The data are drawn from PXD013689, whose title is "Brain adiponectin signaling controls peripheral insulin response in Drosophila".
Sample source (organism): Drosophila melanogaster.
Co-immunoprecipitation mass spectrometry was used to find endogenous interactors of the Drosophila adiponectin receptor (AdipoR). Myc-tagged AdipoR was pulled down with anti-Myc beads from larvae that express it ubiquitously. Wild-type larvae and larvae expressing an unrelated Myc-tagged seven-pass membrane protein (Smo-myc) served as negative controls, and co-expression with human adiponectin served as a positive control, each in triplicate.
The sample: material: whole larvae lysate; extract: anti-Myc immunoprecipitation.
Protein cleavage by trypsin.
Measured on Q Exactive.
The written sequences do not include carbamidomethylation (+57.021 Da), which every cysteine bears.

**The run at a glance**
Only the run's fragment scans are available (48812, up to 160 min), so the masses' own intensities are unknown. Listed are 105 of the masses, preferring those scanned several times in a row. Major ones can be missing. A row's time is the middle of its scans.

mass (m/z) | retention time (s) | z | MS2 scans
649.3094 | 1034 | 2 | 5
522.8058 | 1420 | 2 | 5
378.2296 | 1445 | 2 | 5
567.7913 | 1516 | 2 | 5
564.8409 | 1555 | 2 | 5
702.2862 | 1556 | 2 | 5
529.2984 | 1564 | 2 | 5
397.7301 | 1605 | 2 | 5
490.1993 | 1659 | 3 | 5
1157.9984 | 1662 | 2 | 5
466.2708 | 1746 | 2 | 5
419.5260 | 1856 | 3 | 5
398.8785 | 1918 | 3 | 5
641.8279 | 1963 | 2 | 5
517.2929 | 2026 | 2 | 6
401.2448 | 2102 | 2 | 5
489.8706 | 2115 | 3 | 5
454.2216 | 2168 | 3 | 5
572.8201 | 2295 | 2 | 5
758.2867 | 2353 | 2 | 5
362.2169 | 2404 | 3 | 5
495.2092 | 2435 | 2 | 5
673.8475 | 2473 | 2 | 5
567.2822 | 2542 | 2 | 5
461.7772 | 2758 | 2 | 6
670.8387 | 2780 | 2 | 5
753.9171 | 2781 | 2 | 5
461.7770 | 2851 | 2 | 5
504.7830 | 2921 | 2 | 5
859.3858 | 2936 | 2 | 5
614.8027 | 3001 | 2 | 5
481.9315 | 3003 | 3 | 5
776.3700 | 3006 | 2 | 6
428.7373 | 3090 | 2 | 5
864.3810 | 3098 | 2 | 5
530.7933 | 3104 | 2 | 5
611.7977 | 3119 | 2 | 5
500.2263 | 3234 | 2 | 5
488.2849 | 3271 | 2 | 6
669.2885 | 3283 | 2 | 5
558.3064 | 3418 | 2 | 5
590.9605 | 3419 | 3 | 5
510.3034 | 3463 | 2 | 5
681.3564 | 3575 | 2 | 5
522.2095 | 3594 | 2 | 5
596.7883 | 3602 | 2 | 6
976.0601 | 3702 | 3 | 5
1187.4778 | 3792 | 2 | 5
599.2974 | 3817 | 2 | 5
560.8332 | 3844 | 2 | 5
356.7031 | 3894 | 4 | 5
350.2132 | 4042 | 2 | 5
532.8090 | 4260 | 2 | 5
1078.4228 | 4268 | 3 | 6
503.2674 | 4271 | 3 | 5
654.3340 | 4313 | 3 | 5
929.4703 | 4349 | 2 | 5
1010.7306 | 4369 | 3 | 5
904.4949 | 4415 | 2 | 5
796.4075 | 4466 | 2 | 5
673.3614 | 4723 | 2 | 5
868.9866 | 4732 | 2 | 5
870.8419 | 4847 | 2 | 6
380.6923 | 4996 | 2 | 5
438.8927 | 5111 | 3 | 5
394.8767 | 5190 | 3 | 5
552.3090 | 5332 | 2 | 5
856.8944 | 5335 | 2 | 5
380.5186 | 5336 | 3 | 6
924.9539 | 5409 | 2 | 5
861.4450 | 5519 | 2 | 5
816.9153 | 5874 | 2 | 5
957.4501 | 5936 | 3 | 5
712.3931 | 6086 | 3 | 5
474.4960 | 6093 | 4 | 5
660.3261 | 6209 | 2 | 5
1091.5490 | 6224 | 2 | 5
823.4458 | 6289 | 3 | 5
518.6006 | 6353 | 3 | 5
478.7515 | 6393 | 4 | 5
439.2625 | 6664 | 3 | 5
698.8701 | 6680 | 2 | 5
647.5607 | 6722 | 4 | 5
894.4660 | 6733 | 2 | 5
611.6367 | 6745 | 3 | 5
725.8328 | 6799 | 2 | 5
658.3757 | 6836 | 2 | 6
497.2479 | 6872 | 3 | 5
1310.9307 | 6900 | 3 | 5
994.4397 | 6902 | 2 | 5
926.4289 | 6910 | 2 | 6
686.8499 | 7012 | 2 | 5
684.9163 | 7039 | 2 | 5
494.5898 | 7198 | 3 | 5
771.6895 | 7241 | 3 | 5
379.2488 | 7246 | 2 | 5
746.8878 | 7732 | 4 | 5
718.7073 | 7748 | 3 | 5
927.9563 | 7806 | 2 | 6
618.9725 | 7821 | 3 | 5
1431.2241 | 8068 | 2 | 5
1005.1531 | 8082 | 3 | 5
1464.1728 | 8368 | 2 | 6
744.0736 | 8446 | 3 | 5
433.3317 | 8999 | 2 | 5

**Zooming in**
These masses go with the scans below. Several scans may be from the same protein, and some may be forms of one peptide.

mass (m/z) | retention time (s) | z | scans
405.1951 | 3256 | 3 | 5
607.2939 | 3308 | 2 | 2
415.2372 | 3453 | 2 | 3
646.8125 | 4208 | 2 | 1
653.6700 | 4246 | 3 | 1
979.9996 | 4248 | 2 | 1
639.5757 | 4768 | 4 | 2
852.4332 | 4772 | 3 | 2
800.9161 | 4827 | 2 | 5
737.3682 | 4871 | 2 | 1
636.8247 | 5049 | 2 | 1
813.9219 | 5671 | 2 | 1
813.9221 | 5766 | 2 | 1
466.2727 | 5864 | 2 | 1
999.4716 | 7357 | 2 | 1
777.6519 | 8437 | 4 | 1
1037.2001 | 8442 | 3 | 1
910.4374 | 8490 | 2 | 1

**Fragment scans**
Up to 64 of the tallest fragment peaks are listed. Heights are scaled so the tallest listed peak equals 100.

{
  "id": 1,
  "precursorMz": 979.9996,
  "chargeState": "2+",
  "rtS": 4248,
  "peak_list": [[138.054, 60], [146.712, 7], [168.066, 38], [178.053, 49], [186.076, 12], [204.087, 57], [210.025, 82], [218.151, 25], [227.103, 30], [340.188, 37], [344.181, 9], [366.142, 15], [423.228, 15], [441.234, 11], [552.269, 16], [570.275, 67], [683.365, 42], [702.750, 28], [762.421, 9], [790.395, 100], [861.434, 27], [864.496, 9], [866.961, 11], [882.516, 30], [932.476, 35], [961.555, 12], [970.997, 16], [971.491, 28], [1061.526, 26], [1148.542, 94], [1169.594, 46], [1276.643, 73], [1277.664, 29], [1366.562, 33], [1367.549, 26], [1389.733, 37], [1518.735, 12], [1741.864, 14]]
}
Candidate: PELTEIKSEAAPSTSAEAK (99%)
Fragment ions: 218.151 is y2 | 790.395 is y8 | 861.434 is y9 | 932.476 is y10 | 1061.526 is y11 | 1148.542 is y12 | 1276.643 is y13 | 1389.733 is y14 | 1518.735 is y15 | 866.961 is y17²⁺ | 227.103 is b2 | 340.188 is b3 | 441.234 is b4 | 570.275 is b5 | 683.365 is b6 | 1169.594 is b11 | 1741.864 is b17 | 423.228 is b4-H2O | 552.269 is b5-H2O | 970.997 is prec-H2O²⁺ | 971.491 is prec-NH3²⁺ | 344.181 is internal ELT

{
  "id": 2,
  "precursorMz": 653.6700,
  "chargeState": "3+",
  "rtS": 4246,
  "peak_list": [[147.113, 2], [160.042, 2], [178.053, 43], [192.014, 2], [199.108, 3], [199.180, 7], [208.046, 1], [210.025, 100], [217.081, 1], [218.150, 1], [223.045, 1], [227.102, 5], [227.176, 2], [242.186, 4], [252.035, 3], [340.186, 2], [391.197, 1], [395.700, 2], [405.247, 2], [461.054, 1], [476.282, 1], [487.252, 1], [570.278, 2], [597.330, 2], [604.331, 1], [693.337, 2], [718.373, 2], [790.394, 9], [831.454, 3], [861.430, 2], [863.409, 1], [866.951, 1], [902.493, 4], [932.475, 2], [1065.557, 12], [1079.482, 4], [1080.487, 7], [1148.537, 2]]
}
The same neutral mass as scan 1, at another charge and at about the same time. Shared peaks include scan 1's b3, b5, y2, y8, y9, y10, y12 and y17²⁺.
Candidate: PELTEIKSEAAPSTSAEAK (90%)
Fragment ions: 147.113 is y1 | 218.150 is y2 | 693.337 is y7 | 790.394 is y8 | 395.700 is y8²⁺ | 861.430 is y9 | 932.475 is y10 | 1148.537 is y12 | 866.951 is y17²⁺ | 227.102 is b2 | 340.186 is b3 | 570.278 is b5 | 487.252 is y5-H2O | 199.108 is a2

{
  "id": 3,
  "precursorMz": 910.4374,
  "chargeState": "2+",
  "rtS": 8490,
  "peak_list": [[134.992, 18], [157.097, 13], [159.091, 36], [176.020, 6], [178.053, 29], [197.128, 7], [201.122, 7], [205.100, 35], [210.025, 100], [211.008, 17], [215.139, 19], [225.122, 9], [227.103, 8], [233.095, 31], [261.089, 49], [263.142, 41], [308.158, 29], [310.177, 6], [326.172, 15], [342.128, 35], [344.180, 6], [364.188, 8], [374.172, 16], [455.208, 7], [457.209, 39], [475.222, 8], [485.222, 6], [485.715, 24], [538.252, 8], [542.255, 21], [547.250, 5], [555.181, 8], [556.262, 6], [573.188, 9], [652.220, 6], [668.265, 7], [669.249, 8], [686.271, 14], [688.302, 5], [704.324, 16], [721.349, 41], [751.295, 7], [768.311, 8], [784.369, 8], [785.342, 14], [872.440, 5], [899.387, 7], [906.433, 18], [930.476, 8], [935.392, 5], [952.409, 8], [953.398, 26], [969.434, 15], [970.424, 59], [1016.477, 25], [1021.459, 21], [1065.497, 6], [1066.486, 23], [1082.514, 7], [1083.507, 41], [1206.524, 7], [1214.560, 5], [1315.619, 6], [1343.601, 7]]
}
Candidate: NN[Deamidated]NNDIVNAIMELTML (30%); alternatively NNNN[Deamidated]DIVNAIMELTML (25%); alternatively NNN[Deamidated]NDIVNAIMELTML (20%); alternatively N[Deamidated]NNNDIVNAIMELTML (10%)
Fragment ions under the best match: 263.142 is y2 | 364.188 is y3 | 573.188 is b5 | 686.271 is b6 | 785.342 is b7 | 899.387 is b8 | 970.424 is b9 | 1083.507 is b10 | 1214.560 is b11 | 1343.601 is b12 | 555.181 is b5-H2O | 668.265 is b6-H2O | 669.249 is b6-NH3 | 768.311 is b7-NH3 | 952.409 is b9-H2O | 953.398 is b9-NH3 | 1065.497 is b10-H2O | 1066.486 is b10-NH3 | 326.172 is internal ELT-H2O | 344.180 is internal ELT | 374.172 is internal IME | 475.222 is internal MELT

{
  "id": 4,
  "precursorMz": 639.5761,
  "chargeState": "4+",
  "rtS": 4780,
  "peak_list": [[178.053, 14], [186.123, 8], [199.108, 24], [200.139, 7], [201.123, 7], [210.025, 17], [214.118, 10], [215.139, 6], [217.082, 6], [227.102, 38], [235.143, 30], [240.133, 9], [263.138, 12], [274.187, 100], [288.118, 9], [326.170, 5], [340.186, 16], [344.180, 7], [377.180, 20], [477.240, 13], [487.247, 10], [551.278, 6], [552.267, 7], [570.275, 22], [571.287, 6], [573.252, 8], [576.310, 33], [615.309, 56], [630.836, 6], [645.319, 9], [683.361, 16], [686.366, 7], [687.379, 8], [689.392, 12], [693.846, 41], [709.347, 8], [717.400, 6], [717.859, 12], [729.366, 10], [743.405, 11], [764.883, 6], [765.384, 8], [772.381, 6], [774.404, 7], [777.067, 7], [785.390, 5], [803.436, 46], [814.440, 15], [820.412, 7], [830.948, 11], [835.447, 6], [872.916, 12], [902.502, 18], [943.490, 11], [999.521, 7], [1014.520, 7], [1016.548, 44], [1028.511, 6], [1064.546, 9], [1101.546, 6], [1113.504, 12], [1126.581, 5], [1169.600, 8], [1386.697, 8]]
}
Compared with scan 2, the neutral mass is about 596.29 Da heavier. Shared peaks include that scan's b2, b3 and b5. Shifted by that mass, divided by the ion's charge: scan 2's y1 to 743.405 (y6 here), y2 to 814.440 (y7 here), y8 to 1386.697 (y13 here), y8²⁺ to 693.846 (y13²⁺ here).
Candidate: PELTEIKSEAAPSTSAEAKPEDVR (99%)
Fragment ions: 274.187 is y2 | 615.309 is y5 | 743.405 is y6 | 814.440 is y7 | 943.490 is y8 | 1014.520 is y9 | 1101.546 is y10 | 551.278 is y10²⁺ | 645.319 is y12²⁺ | 1386.697 is y13 | 693.846 is y13²⁺ | 729.366 is y14²⁺ | 764.883 is y15²⁺ | 872.916 is y17²⁺ | 777.067 is y22³⁺ | 227.102 is b2 | 340.186 is b3 | 570.275 is b5 | 683.361 is b6 | 1169.600 is b11 | 552.267 is b5-H2O | 199.108 is a2 | 200.139 is internal AK | 215.139 is internal LT | 217.082 is internal SE | 240.133 is internal AAP | 288.118 is internal SEA | 326.170 is internal ELT-H2O | 344.180 is internal ELT | 573.252 is internal PSTSAE | 765.384 is y15²⁺ 13C

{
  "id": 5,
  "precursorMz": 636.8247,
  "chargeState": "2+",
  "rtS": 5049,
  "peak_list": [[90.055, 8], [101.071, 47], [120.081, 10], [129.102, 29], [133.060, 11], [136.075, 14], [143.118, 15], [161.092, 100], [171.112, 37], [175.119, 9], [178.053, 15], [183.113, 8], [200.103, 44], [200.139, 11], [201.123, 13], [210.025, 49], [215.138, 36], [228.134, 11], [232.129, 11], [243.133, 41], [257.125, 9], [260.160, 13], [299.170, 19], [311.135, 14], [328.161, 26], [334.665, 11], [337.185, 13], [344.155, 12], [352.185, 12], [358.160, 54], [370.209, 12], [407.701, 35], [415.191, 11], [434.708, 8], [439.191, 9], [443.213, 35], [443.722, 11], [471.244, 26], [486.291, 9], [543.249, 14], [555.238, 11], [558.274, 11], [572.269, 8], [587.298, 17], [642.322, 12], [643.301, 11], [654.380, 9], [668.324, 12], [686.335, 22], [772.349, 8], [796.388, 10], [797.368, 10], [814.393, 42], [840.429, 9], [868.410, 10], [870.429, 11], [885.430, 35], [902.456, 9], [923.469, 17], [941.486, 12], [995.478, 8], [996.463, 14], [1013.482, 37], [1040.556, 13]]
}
Candidate: IEDLSQQAQVAA (99%)
Fragment ions: 90.055 is y1 | 161.092 is y2 | 260.160 is y3 | 243.133 is b2 | 358.160 is b3 | 471.244 is b4 | 558.274 is b5 | 686.335 is b6 | 814.393 is b7 | 885.430 is b8 | 1013.482 is b9 | 370.209 is y4-H2O | 668.324 is b6-H2O | 796.388 is b7-H2O | 797.368 is b7-NH3 | 868.410 is b8-NH3 | 995.478 is b9-H2O | 996.463 is b9-NH3 | 215.138 is a2 | 299.170 is internal AQV | 328.161 is internal QQA | 344.155 is internal SQQ | 415.191 is internal SQQA | 101.071 is imm. Q

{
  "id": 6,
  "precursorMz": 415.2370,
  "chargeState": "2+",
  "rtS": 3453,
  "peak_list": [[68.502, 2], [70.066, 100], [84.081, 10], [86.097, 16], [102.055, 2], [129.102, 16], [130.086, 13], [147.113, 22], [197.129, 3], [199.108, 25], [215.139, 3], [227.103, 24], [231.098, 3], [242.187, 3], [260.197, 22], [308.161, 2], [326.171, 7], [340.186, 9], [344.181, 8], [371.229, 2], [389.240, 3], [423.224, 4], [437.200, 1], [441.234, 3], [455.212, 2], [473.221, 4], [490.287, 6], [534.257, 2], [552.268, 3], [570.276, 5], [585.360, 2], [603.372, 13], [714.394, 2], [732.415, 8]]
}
Against scan 1, this peptide measures about 1129.53 Da lighter. The peaks in common include scan 1's b2, b3, b4 and b5. Moved by the same mass: scan 1's y13 to 147.113 (y1 here).
Candidate: PELTEIK (99%)
Fragment ions: 147.113 is y1 | 260.197 is y2 | 389.240 is y3 | 490.287 is y4 | 603.372 is y5 | 732.415 is y6 | 227.103 is b2 | 340.186 is b3 | 441.234 is b4 | 570.276 is b5 | 129.102 is y1-H2O | 130.086 is y1-NH3 | 242.187 is y2-H2O | 371.229 is y3-H2O | 585.360 is y5-H2O | 423.224 is b4-H2O | 552.268 is b5-H2O | 199.108 is a2 | 197.129 is internal LT-H2O | 215.139 is internal LT | 231.098 is internal TE | 326.171 is internal ELT-H2O | 344.181 is internal ELT | 473.221 is internal ELTE | 70.066 is imm. P | 84.081 is imm. K-NH3 | 86.097 is imm. L/I | 102.055 is imm. E

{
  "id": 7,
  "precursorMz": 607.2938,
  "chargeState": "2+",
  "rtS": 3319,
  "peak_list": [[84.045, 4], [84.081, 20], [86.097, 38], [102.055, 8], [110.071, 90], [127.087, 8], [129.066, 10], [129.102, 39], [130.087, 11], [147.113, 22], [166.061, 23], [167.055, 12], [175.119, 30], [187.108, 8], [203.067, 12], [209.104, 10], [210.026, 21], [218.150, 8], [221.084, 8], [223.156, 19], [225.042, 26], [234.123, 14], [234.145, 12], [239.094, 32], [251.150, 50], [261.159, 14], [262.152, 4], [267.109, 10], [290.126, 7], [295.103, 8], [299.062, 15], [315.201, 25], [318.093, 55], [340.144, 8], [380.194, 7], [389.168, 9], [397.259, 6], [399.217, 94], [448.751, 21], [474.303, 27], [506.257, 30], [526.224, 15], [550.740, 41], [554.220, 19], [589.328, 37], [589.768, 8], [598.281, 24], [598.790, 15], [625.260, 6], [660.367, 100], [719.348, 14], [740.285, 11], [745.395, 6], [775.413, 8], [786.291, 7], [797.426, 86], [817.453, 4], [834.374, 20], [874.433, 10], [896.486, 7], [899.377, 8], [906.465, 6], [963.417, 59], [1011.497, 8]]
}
Candidate: SDDVHADVLSR (99%)
Fragment ions: 175.119 is y1 | 262.152 is y2 | 474.303 is y4 | 589.328 is y5 | 660.367 is y6 | 797.426 is y7 | 399.217 is y7²⁺ | 896.486 is y8 | 448.751 is y8²⁺ | 203.067 is b2 | 318.093 is b3 | 554.220 is b5 | 625.260 is b6 | 740.285 is b7 | 526.224 is a5 | 209.104 is internal HA | 86.097 is imm. L/I | 110.071 is imm. H
Looks chimeric with: LHEDEQWTR, 2+, precursor 607.28. Ions: 251.150 is b2 | 380.194 is b3 | 719.348 is y5 | 834.374 is y6 | 963.417 is y7

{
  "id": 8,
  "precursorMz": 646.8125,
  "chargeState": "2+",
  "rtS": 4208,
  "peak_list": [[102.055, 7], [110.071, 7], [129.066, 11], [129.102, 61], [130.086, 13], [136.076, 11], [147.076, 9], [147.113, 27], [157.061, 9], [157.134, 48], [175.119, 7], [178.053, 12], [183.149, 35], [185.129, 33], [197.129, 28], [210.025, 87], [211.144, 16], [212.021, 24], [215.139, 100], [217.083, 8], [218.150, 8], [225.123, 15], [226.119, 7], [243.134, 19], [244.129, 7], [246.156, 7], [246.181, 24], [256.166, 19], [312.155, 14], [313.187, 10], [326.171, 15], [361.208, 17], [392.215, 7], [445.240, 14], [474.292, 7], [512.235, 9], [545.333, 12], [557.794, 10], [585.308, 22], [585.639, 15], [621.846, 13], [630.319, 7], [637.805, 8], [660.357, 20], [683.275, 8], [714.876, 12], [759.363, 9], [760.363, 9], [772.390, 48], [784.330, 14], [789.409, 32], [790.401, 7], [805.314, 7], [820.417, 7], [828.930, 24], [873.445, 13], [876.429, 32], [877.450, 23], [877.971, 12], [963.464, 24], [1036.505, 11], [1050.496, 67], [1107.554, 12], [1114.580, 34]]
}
Candidate: EISSSEDALDVK (99%)
Fragment ions: 147.113 is y1 | 246.181 is y2 | 361.208 is y3 | 474.292 is y4 | 545.333 is y5 | 660.357 is y6 | 876.429 is y8 | 963.464 is y9 | 1050.496 is y10 | 243.134 is b2 | 129.102 is y1-H2O | 130.086 is y1-NH3 | 225.123 is b2-H2O | 312.155 is b3-H2O | 102.055 is a1 | 215.139 is a2 | 637.805 is prec-H2O²⁺
Looks chimeric with: AIAYIEANPSKN, 2+, precursor 645.84. Ions: 185.129 is b2 | 256.166 is b3 | 445.240 is y4 | 630.319 is y6 | 759.363 is y7

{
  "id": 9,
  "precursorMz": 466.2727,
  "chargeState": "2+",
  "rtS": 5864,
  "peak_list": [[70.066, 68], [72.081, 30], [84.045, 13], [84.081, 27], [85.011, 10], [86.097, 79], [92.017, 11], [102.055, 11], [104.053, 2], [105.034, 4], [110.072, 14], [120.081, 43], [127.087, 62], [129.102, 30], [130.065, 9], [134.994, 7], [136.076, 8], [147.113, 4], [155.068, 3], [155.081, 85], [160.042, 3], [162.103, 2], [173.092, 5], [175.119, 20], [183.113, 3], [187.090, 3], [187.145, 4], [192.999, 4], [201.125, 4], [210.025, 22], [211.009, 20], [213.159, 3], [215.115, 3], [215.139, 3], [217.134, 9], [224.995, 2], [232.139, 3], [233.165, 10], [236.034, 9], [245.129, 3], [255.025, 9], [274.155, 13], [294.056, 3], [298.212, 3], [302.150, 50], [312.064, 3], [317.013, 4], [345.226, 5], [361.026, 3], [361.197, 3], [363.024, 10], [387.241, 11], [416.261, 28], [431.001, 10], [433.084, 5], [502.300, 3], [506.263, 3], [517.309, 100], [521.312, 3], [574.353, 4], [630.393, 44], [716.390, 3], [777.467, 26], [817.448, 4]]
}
Candidate: GPFITALGR (99%)
Fragment ions: 175.119 is y1 | 232.139 is y2 | 345.226 is y3 | 416.261 is y4 | 517.309 is y5 | 630.393 is y6 | 777.467 is y7 | 155.081 is b2 | 302.150 is b3 | 215.115 is y2-NH3 | 127.087 is a2 | 274.155 is a3 | 173.092 is internal TA | 187.145 is internal IT-CO | 215.139 is internal IT | 217.134 is internal PF-CO | 245.129 is internal PF | 70.066 is imm. P | 86.097 is imm. L/I | 120.081 is imm. F

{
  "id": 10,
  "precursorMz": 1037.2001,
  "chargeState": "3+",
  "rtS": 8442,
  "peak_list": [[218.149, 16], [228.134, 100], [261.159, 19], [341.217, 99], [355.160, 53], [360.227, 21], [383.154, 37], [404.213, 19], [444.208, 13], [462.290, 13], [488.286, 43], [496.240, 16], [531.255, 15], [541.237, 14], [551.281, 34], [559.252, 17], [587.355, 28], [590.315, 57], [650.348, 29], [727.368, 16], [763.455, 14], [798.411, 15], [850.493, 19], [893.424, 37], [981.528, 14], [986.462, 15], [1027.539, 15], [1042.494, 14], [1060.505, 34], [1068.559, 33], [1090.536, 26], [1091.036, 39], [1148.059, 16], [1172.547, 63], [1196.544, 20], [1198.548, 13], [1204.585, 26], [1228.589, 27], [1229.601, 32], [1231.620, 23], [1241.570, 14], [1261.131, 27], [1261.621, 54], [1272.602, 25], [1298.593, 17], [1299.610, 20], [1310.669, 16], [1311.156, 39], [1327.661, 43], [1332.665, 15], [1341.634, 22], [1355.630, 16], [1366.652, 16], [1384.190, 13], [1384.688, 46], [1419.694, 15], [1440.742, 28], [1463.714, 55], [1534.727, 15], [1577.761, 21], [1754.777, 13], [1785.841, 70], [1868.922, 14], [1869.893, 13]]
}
Candidate: NILFVINNPDVYKNPHSDTYIVFGEAK with an M+2 precursor (70%); alternatively NILFVINN[Deamidated]PDVYKNPHSDTYIVFGEAK with an M+1 precursor (20%); alternatively NILFVIN[Deamidated]NPDVYKNPHSDTYIVFGEAK with an M+1 precursor (5%)
Fragment ions under the best match: 218.149 is y2 | 404.213 is y4 | 551.281 is y5 | 650.348 is y6 | 1027.539 is y9 | 1229.601 is y11 | 1366.652 is y12 | 1463.714 is y13 | 1577.761 is y14 | 1868.922 is y16 | 1090.536 is y19²⁺ | 1204.585 is y21²⁺ | 1261.131 is y22²⁺ | 1310.669 is y23²⁺ | 1384.190 is y24²⁺ | 1440.742 is y25²⁺ | 228.134 is b2 | 341.217 is b3 | 488.286 is b4 | 587.355 is b5 | 360.227 is internal LFV | 1091.036 is y19²⁺ 13C | 1384.688 is y24²⁺ 13C

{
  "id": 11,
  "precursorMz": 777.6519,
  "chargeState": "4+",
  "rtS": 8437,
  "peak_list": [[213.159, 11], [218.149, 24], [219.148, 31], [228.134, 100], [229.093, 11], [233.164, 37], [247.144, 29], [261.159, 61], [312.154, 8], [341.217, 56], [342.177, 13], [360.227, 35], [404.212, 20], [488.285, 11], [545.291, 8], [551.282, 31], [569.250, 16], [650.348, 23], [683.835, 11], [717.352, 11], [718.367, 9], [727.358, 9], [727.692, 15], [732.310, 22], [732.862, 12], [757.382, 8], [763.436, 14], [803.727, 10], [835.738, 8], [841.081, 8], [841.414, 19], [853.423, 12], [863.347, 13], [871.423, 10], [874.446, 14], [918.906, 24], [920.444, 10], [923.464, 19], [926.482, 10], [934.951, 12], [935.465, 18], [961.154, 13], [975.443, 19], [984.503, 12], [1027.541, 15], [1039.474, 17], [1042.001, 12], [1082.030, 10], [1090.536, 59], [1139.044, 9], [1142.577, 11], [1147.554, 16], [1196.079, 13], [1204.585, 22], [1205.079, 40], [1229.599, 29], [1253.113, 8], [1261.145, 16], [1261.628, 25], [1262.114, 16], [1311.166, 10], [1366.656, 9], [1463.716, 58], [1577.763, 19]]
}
Candidate: NILFVINNPDVYKNPHSDTYIVFGEAK (99%)
Fragment ions: 218.149 is y2 | 404.212 is y4 | 551.282 is y5 | 650.348 is y6 | 763.436 is y7 | 926.482 is y8 | 1027.541 is y9 | 1142.577 is y10 | 1229.599 is y11 | 1366.656 is y12 | 683.835 is y12²⁺ | 1463.716 is y13 | 1577.763 is y14 | 853.423 is y15²⁺ | 934.951 is y16²⁺ | 984.503 is y17²⁺ | 1042.001 is y18²⁺ | 1090.536 is y19²⁺ | 727.358 is y19³⁺ | 1147.554 is y20²⁺ | 1204.585 is y21²⁺ | 841.081 is y22³⁺ | 228.134 is b2 | 341.217 is b3 | 488.285 is b4 | 1082.030 is y19-NH3²⁺ | 1139.044 is y20-NH3²⁺ | 1196.079 is y21-NH3²⁺ | 213.159 is internal VI | 219.148 is internal FV-CO | 229.093 is internal NN | 233.164 is internal LF-CO | 247.144 is internal FV | 261.159 is internal LF | 312.154 is internal PDV | 342.177 is internal INN | 360.227 is internal LFV | 717.352 is internal PDVYKN | 727.692 is y19³⁺ 13C | 841.414 is y22³⁺ 13C | 1205.079 is y21²⁺ 13C

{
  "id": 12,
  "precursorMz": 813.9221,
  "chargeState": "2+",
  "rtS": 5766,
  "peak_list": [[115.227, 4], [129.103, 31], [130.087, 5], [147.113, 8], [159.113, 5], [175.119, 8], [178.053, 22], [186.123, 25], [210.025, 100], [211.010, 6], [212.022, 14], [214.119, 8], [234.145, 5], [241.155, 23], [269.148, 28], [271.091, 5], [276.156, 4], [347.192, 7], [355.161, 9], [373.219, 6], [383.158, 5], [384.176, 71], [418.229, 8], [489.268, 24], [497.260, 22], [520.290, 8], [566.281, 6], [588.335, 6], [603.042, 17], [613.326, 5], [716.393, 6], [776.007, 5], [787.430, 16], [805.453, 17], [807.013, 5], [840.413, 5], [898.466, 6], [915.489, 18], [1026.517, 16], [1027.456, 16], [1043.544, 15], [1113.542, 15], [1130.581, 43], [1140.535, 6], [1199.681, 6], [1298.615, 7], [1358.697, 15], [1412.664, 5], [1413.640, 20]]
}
Candidate: [Delta:H(2)C(2)]-IEDLSQQAQVAAAEK (80%); alternatively something unlisted (20%)
Fragment ions: 147.113 is y1 | 276.156 is y2 | 347.192 is y3 | 418.229 is y4 | 489.268 is y5 | 588.335 is y6 | 716.393 is y7 | 787.430 is y8 | 915.489 is y9 | 1043.544 is y10 | 1130.581 is y11 | 1358.697 is y13 | 269.148 is b2 | 384.176 is b3 | 497.260 is b4 | 840.413 is b7 | 129.103 is y1-H2O | 130.087 is y1-NH3 | 898.466 is y9-NH3 | 1026.517 is y10-NH3 | 613.326 is y12-H2O²⁺ | 566.281 is b5-H2O | 241.155 is a2 | 214.119 is internal AAA

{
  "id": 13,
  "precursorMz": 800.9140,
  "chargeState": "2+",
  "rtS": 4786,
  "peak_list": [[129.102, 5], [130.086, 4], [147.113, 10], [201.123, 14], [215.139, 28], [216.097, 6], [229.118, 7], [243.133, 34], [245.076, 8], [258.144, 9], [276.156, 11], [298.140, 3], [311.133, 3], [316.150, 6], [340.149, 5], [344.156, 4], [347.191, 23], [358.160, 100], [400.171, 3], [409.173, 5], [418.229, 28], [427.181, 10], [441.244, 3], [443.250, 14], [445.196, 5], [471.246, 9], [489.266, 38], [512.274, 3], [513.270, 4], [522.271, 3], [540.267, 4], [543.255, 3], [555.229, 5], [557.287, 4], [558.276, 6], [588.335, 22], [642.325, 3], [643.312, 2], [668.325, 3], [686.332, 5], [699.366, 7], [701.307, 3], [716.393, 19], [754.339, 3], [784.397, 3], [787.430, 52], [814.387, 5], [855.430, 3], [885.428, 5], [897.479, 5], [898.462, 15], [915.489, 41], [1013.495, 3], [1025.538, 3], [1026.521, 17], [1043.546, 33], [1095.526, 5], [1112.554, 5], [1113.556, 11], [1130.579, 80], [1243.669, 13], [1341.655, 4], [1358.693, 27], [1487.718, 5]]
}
Relative to scan 5, this peptide measures about 328.18 Da heavier. Shared peaks include scan 5's b2, b3, b4, b5, b6, b7, b8 and b9. Moved by the same mass: that scan's y1 to 418.229 (y4 here), y2 to 489.266 (y5 here), y3 to 588.335 (y6 here).
Candidate: IEDLSQQAQVAAAEK (99%)
Fragment ions: 147.113 is y1 | 276.156 is y2 | 347.191 is y3 | 418.229 is y4 | 489.266 is y5 | 588.335 is y6 | 716.393 is y7 | 787.430 is y8 | 915.489 is y9 | 1043.546 is y10 | 522.271 is y10²⁺ | 1130.579 is y11 | 1243.669 is y12 | 1358.693 is y13 | 1487.718 is y14 | 243.133 is b2 | 358.160 is b3 | 471.246 is b4 | 558.276 is b5 | 686.332 is b6 | 814.387 is b7 | 885.428 is b8 | 1013.495 is b9 | 1112.554 is b10 | 129.102 is y1-H2O | 130.086 is y1-NH3 | 258.144 is y2-H2O | 699.366 is y7-NH3 | 897.479 is y9-H2O | 898.462 is y9-NH3 | 1025.538 is y10-H2O | 1026.521 is y10-NH3 | 513.270 is y10-H2O²⁺ | 1113.556 is y11-NH3 | 1341.655 is y13-NH3 | 340.149 is b3-H2O | 540.267 is b5-H2O | 668.325 is b6-H2O | 1095.526 is b10-NH3 | 215.139 is a2 | 443.250 is a4 | 201.123 is internal LS | 216.097 is internal SQ | 229.118 is internal DL | 245.076 is internal ED | 298.140 is internal DLS-H2O | 316.150 is internal DLS | 344.156 is internal SQQ | 445.196 is internal EDLS

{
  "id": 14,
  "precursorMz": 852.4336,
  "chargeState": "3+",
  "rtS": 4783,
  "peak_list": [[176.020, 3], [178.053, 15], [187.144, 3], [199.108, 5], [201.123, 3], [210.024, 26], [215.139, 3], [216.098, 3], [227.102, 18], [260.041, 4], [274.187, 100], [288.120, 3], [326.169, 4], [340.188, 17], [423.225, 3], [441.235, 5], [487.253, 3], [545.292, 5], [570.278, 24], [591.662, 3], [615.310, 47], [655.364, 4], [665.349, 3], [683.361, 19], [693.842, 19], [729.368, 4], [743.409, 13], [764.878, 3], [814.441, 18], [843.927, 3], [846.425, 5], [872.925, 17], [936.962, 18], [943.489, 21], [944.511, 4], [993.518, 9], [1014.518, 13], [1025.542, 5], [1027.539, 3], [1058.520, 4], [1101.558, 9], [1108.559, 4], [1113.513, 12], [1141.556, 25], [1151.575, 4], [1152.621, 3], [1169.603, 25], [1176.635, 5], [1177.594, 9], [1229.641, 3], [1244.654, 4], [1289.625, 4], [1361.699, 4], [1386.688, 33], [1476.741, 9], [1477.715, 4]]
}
The same neutral mass as scan 4, in a different charge state and at about the same time. The peaks in common include that scan's y8, y9, y10, y13, y13²⁺, y14²⁺, y15²⁺ and y17²⁺.
Candidate: PELTEIKSEAAPSTSAEAKPEDVR (99%)
Fragment ions: 274.187 is y2 | 615.310 is y5 | 743.409 is y6 | 814.441 is y7 | 943.489 is y8 | 1014.518 is y9 | 1101.558 is y10 | 1289.625 is y12 | 1386.688 is y13 | 693.842 is y13²⁺ | 729.368 is y14²⁺ | 764.878 is y15²⁺ | 872.925 is y17²⁺ | 936.962 is y18²⁺ | 993.518 is y19²⁺ | 1108.559 is y21²⁺ | 1229.641 is y23²⁺ | 227.102 is b2 | 340.188 is b3 | 441.235 is b4 | 570.278 is b5 | 683.361 is b6 | 1027.539 is b9 | 1169.603 is b11 | 1141.556 is b22²⁺ | 423.225 is b4-H2O | 665.349 is b6-H2O | 1151.575 is b11-H2O | 199.108 is a2 | 655.364 is a6 | 846.425 is prec-H2O³⁺ | 187.144 is internal LT-CO | 215.139 is internal LT | 288.120 is internal SEA

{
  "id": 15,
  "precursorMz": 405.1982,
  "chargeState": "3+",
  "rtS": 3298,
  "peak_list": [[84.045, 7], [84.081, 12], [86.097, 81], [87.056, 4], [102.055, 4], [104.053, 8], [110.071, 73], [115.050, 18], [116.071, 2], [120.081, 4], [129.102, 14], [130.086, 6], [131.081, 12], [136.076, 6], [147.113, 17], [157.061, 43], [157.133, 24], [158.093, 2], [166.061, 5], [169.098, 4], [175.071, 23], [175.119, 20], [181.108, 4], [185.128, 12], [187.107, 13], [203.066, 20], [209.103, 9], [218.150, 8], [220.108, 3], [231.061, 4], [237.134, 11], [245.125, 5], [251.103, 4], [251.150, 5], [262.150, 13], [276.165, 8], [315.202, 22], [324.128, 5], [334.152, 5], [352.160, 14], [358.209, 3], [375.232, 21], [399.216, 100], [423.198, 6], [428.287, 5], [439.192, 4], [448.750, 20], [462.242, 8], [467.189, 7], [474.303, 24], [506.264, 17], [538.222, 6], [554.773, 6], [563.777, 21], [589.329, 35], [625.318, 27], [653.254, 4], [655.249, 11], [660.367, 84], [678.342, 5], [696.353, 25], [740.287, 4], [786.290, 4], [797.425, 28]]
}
The same neutral mass as scan 7, at another charge and at about the same time. Shared peaks include scan 7's y1, y2, y4, y5, y6, y7, y7²⁺ and y8²⁺.
Candidate: SDDVHADVLSR (99%)
Fragment ions: 175.119 is y1 | 262.150 is y2 | 375.232 is y3 | 474.303 is y4 | 589.329 is y5 | 660.367 is y6 | 797.425 is y7 | 399.216 is y7²⁺ | 448.750 is y8²⁺ | 506.264 is y9²⁺ | 563.777 is y10²⁺ | 203.066 is b2 | 740.287 is b7 | 158.093 is y1-NH3 | 245.125 is y2-NH3 | 358.209 is y3-NH3 | 554.773 is y10-H2O²⁺ | 175.071 is a2 | 181.108 is internal HA-CO | 209.103 is internal HA | 231.061 is internal DD | 237.134 is internal VH | 324.128 is internal HAD | 352.160 is internal DVH | 423.198 is internal DVHA | 467.189 is internal DDVH | 86.097 is imm. L/I | 110.071 is imm. H

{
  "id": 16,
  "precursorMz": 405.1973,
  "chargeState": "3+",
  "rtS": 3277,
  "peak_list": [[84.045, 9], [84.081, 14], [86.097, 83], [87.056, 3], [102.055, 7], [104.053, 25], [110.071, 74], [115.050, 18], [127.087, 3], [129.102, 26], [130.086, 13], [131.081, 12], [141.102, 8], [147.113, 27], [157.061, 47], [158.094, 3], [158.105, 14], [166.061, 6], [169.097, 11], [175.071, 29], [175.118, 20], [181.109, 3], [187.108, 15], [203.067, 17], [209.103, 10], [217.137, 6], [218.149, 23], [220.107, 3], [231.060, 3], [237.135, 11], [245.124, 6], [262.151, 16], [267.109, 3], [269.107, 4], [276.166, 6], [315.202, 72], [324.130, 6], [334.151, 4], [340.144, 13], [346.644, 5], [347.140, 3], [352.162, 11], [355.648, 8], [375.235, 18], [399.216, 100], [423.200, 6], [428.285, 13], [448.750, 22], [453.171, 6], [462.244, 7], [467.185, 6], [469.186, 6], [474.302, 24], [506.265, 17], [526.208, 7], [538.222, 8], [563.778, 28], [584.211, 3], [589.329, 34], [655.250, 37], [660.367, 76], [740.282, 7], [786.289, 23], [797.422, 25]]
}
Same precursor as scan 15 and at about the same time. Shared peaks include scan 15's y4, y5, y6, y7, y7²⁺, y8²⁺, y9²⁺ and y10²⁺.
Candidate: SDDVHADVLSR (99%)
Fragment ions: 175.118 is y1 | 262.151 is y2 | 375.235 is y3 | 474.302 is y4 | 589.329 is y5 | 660.367 is y6 | 797.422 is y7 | 399.216 is y7²⁺ | 448.750 is y8²⁺ | 506.265 is y9²⁺ | 563.778 is y10²⁺ | 203.067 is b2 | 740.282 is b7 | 158.094 is y1-NH3 | 245.124 is y2-NH3 | 175.071 is a2 | 181.109 is internal HA-CO | 209.103 is internal HA | 231.060 is internal DD | 237.135 is internal VH | 324.130 is internal HAD | 352.162 is internal DVH | 423.200 is internal DVHA | 467.185 is internal DDVH | 86.097 is imm. L/I | 110.071 is imm. H
Looks chimeric with: AMHEGEMLPAK, 3+, precursor 405.20. Ions: 147.113 is y1 | 218.149 is y2 | 315.202 is y3 | 340.144 is b3 | 428.285 is y4 | 469.186 is b4 | 526.208 is b5 | 655.250 is b6 | 786.289 is b7

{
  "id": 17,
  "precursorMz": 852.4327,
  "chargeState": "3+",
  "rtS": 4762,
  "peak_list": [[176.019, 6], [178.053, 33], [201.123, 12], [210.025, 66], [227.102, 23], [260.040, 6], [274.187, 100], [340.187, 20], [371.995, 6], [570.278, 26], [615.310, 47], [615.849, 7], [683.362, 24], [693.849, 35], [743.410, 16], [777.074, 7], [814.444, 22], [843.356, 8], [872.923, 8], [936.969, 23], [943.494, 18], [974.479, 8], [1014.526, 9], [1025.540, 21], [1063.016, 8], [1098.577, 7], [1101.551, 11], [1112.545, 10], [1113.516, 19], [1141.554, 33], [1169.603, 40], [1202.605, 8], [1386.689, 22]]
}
Same neutral mass as scan 4, at another charge and at about the same time. The peaks in common include scan 4's y7, y8, y9, y10, y13, y13²⁺, y17²⁺ and y22³⁺.
Candidate: PELTEIKSEAAPSTSAEAKPEDVR (99%)
Fragment ions: 274.187 is y2 | 615.310 is y5 | 743.410 is y6 | 814.444 is y7 | 943.494 is y8 | 1014.526 is y9 | 1101.551 is y10 | 1202.605 is y11 | 1386.689 is y13 | 693.849 is y13²⁺ | 872.923 is y17²⁺ | 936.969 is y18²⁺ | 777.074 is y22³⁺ | 227.102 is b2 | 340.187 is b3 | 570.278 is b5 | 683.362 is b6 | 1098.577 is b10 | 1169.603 is b11 | 1141.554 is b22²⁺

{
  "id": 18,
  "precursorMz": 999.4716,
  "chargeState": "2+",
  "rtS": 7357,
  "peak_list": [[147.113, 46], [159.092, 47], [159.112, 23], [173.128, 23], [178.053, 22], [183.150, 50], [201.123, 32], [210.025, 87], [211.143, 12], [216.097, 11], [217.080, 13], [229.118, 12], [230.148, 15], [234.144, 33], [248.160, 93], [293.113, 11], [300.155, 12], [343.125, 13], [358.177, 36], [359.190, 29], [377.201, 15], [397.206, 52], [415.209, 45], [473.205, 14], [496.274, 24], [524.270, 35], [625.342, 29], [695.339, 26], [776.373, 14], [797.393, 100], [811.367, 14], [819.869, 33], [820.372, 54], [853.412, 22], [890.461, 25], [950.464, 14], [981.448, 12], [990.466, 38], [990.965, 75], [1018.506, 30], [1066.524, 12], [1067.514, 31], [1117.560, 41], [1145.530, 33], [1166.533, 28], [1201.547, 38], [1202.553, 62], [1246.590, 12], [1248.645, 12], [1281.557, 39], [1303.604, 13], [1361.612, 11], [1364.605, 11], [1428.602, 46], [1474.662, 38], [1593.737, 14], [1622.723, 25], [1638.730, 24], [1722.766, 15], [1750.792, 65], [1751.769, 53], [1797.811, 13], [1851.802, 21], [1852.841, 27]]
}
Candidate: [Gln->pyro-Glu]-QFRPIGDSNFGTGNFETK (99%)
Fragment ions: 147.113 is y1 | 248.160 is y2 | 377.201 is y3 | 524.270 is y4 | 695.339 is y6 | 853.412 is y8 | 1201.547 is y11 | 415.209 is b3 | 625.342 is b5 | 797.393 is b7 | 1145.530 is b10 | 1202.553 is b11 | 1303.604 is b12 | 1474.662 is b14 | 811.367 is b15²⁺ | 1750.792 is b16 | 1851.802 is b17 | 230.148 is y2-H2O | 359.190 is y3-H2O | 981.448 is b9-NH3 | 990.466 is prec-H2O²⁺ | 990.965 is prec-NH3²⁺ | 183.150 is internal PI-CO | 211.143 is internal PI | 216.097 is internal GTG

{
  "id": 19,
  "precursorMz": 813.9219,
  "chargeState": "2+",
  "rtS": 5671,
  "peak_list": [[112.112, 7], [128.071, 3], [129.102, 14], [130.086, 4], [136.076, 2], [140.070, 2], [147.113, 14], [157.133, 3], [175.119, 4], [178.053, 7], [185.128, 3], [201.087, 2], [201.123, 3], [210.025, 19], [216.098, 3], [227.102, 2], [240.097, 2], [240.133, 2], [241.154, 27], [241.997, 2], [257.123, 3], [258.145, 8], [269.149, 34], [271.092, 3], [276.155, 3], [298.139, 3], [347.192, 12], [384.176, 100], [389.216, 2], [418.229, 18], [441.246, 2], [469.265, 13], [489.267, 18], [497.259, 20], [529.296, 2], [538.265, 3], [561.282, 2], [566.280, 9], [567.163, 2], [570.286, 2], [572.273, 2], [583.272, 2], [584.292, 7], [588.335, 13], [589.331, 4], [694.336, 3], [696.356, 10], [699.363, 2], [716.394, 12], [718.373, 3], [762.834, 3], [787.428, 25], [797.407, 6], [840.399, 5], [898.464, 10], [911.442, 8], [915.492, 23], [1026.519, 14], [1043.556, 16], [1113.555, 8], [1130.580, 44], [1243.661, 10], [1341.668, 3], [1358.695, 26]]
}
Against scan 13, this peptide measures about 26.02 Da heavier. Recurring here: scan 13's y6, y7, y8, y9, y10, y11, y12 and y13. Moved by the same mass: that scan's b2 to 269.149, b3 to 384.176, b4 to 497.259, b5 to 584.292, b8 to 911.442.
Candidate: [Delta:H(2)C(2)]-IEDLSQQAQVAAAEK (80%); alternatively something unlisted (20%)
Fragment ions: 147.113 is y1 | 276.155 is y2 | 347.192 is y3 | 418.229 is y4 | 489.267 is y5 | 588.335 is y6 | 716.394 is y7 | 787.428 is y8 | 915.492 is y9 | 1043.556 is y10 | 1130.580 is y11 | 1243.661 is y12 | 1358.695 is y13 | 269.149 is b2 | 384.176 is b3 | 497.259 is b4 | 584.292 is b5 | 911.442 is b8 | 129.102 is y1-H2O | 130.086 is y1-NH3 | 258.145 is y2-H2O | 699.363 is y7-NH3 | 898.464 is y9-NH3 | 1026.519 is y10-NH3 | 1113.555 is y11-NH3 | 1341.668 is y13-NH3 | 566.280 is b5-H2O | 694.336 is b6-H2O | 112.112 is a1 | 241.154 is a2 | 469.265 is a4 | 201.087 is internal AE | 201.123 is internal LS | 216.098 is internal SQ | 257.123 is internal QQ

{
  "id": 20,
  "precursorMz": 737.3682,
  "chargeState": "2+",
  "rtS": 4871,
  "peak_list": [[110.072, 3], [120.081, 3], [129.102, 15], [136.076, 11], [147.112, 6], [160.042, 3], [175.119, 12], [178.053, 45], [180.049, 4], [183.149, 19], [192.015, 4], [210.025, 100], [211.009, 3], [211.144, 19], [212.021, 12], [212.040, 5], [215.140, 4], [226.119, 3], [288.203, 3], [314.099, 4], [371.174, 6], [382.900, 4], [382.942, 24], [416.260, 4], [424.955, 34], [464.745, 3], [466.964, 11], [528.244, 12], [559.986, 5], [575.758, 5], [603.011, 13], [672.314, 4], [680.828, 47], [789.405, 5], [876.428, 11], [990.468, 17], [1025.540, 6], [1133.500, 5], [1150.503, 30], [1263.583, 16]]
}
Candidate: IPLCNSCNVQIR (99%)
Fragment ions: 175.119 is y1 | 288.203 is y2 | 416.260 is y3 | 789.405 is y6 | 876.428 is y7 | 990.468 is y8 | 1150.503 is y9 | 575.758 is y9²⁺ | 1263.583 is y10 | 680.828 is y11²⁺ | 211.144 is b2 | 1133.500 is y9-NH3 | 672.314 is y11-NH3²⁺ | 183.149 is a2 | 371.174 is internal PLC

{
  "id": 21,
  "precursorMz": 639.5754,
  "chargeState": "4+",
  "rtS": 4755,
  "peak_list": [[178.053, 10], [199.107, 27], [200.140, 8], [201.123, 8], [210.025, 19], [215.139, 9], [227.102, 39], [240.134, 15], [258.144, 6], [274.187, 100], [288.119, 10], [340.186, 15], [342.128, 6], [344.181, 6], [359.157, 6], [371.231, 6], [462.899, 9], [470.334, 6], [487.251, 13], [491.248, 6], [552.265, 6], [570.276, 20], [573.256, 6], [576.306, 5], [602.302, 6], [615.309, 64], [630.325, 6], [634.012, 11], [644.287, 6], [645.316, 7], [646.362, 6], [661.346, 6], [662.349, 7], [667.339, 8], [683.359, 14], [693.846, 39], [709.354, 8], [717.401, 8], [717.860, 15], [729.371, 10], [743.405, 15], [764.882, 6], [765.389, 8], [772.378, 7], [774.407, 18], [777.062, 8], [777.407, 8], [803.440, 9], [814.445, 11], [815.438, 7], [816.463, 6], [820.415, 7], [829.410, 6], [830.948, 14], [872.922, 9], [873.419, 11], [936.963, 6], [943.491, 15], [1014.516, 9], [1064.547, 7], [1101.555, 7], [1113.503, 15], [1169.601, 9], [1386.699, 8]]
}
Same precursor as scan 4 and at about the same time. Shared peaks include that scan's y10, y12²⁺, y13, y13²⁺, y14²⁺, y15²⁺, y17²⁺ and y22³⁺.
Candidate: PELTEIKSEAAPSTSAEAKPEDVR (99%)
Fragment ions: 274.187 is y2 | 615.309 is y5 | 743.405 is y6 | 814.445 is y7 | 943.491 is y8 | 1014.516 is y9 | 1101.555 is y10 | 645.316 is y12²⁺ | 1386.699 is y13 | 693.846 is y13²⁺ | 462.899 is y13³⁺ | 729.371 is y14²⁺ | 764.882 is y15²⁺ | 829.410 is y16²⁺ | 872.922 is y17²⁺ | 936.963 is y18²⁺ | 777.062 is y22³⁺ | 227.102 is b2 | 340.186 is b3 | 570.276 is b5 | 683.359 is b6 | 1169.601 is b11 | 552.265 is b5-H2O | 576.306 is b11-H2O²⁺ | 199.107 is a2 | 200.140 is internal AK | 215.139 is internal LT | 240.134 is internal AAP | 288.119 is internal SEA | 342.128 is internal PED | 344.181 is internal ELT | 359.157 is internal SEAA | 371.231 is internal EIK | 765.389 is y15²⁺ 13C | 873.419 is y17²⁺ 13C

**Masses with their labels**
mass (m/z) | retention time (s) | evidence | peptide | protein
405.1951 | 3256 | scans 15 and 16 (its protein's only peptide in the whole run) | SDDVHADVLSR | Lcp2 (rests on one peptide)
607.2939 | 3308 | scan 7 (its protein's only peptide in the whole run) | SDDVHADVLSR | Lcp2 (rests on one peptide)
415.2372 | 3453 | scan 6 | PELTEIK | Nacalpha
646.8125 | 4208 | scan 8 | EISSSEDALDVK | gNacalpha
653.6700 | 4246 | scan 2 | PELTEIKSEAAPSTSAEAK | Nacalpha
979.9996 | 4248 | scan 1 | PELTEIKSEAAPSTSAEAK | Nacalpha
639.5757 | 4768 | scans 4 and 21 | PELTEIKSEAAPSTSAEAKPEDVR | Nacalpha
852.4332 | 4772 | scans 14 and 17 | PELTEIKSEAAPSTSAEAKPEDVR | Nacalpha
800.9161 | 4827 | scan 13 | IEDLSQQAQVAAAEK | Nacalpha
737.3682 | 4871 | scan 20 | IPLCNSCNVQIR | Zasp52
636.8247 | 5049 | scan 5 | IEDLSQQAQVAA | Nacalpha
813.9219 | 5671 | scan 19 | [Delta:H(2)C(2)]-IEDLSQQAQVAAAEK (uncertain) | Nacalpha, if the peptide is right
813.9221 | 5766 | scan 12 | [Delta:H(2)C(2)]-IEDLSQQAQVAAAEK (uncertain) | Nacalpha, if the peptide is right
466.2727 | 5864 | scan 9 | GPFITALGR | Zasp52
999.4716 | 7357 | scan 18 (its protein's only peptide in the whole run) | [Gln->pyro-Glu]-QFRPIGDSNFGTGNFETK | FI20725p1 (I7CDY4) (rests on one peptide)
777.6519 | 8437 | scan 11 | NILFVINNPDVYKNPHSDTYIVFGEAK | Nacalpha
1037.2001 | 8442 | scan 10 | NILFVINNPDVYKNPHSDTYIVFGEAK with an M+2 precursor (uncertain) | Nacalpha
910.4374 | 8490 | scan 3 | NN[Deamidated]NNDIVNAIMELTML (site uncertain) | Nacalpha

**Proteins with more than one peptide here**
- Scans 1, 2, 3, 4, 5, 6, 10, 11, 13, 14, 17 and 21: 7 peptides of Nascent polypeptide-associated complex subunit alpha (Nacalpha, Q94518). These scans cover residues 2-25, 101-142 and 202-217 of its 217 residues. Scans 12 and 19 may belong here too.
- Scans 9 and 20: 2 peptides of PDZ and LIM domain protein Zasp (Zasp52, A1ZA47). These scans cover residues 2017-2037 of its 2194 residues.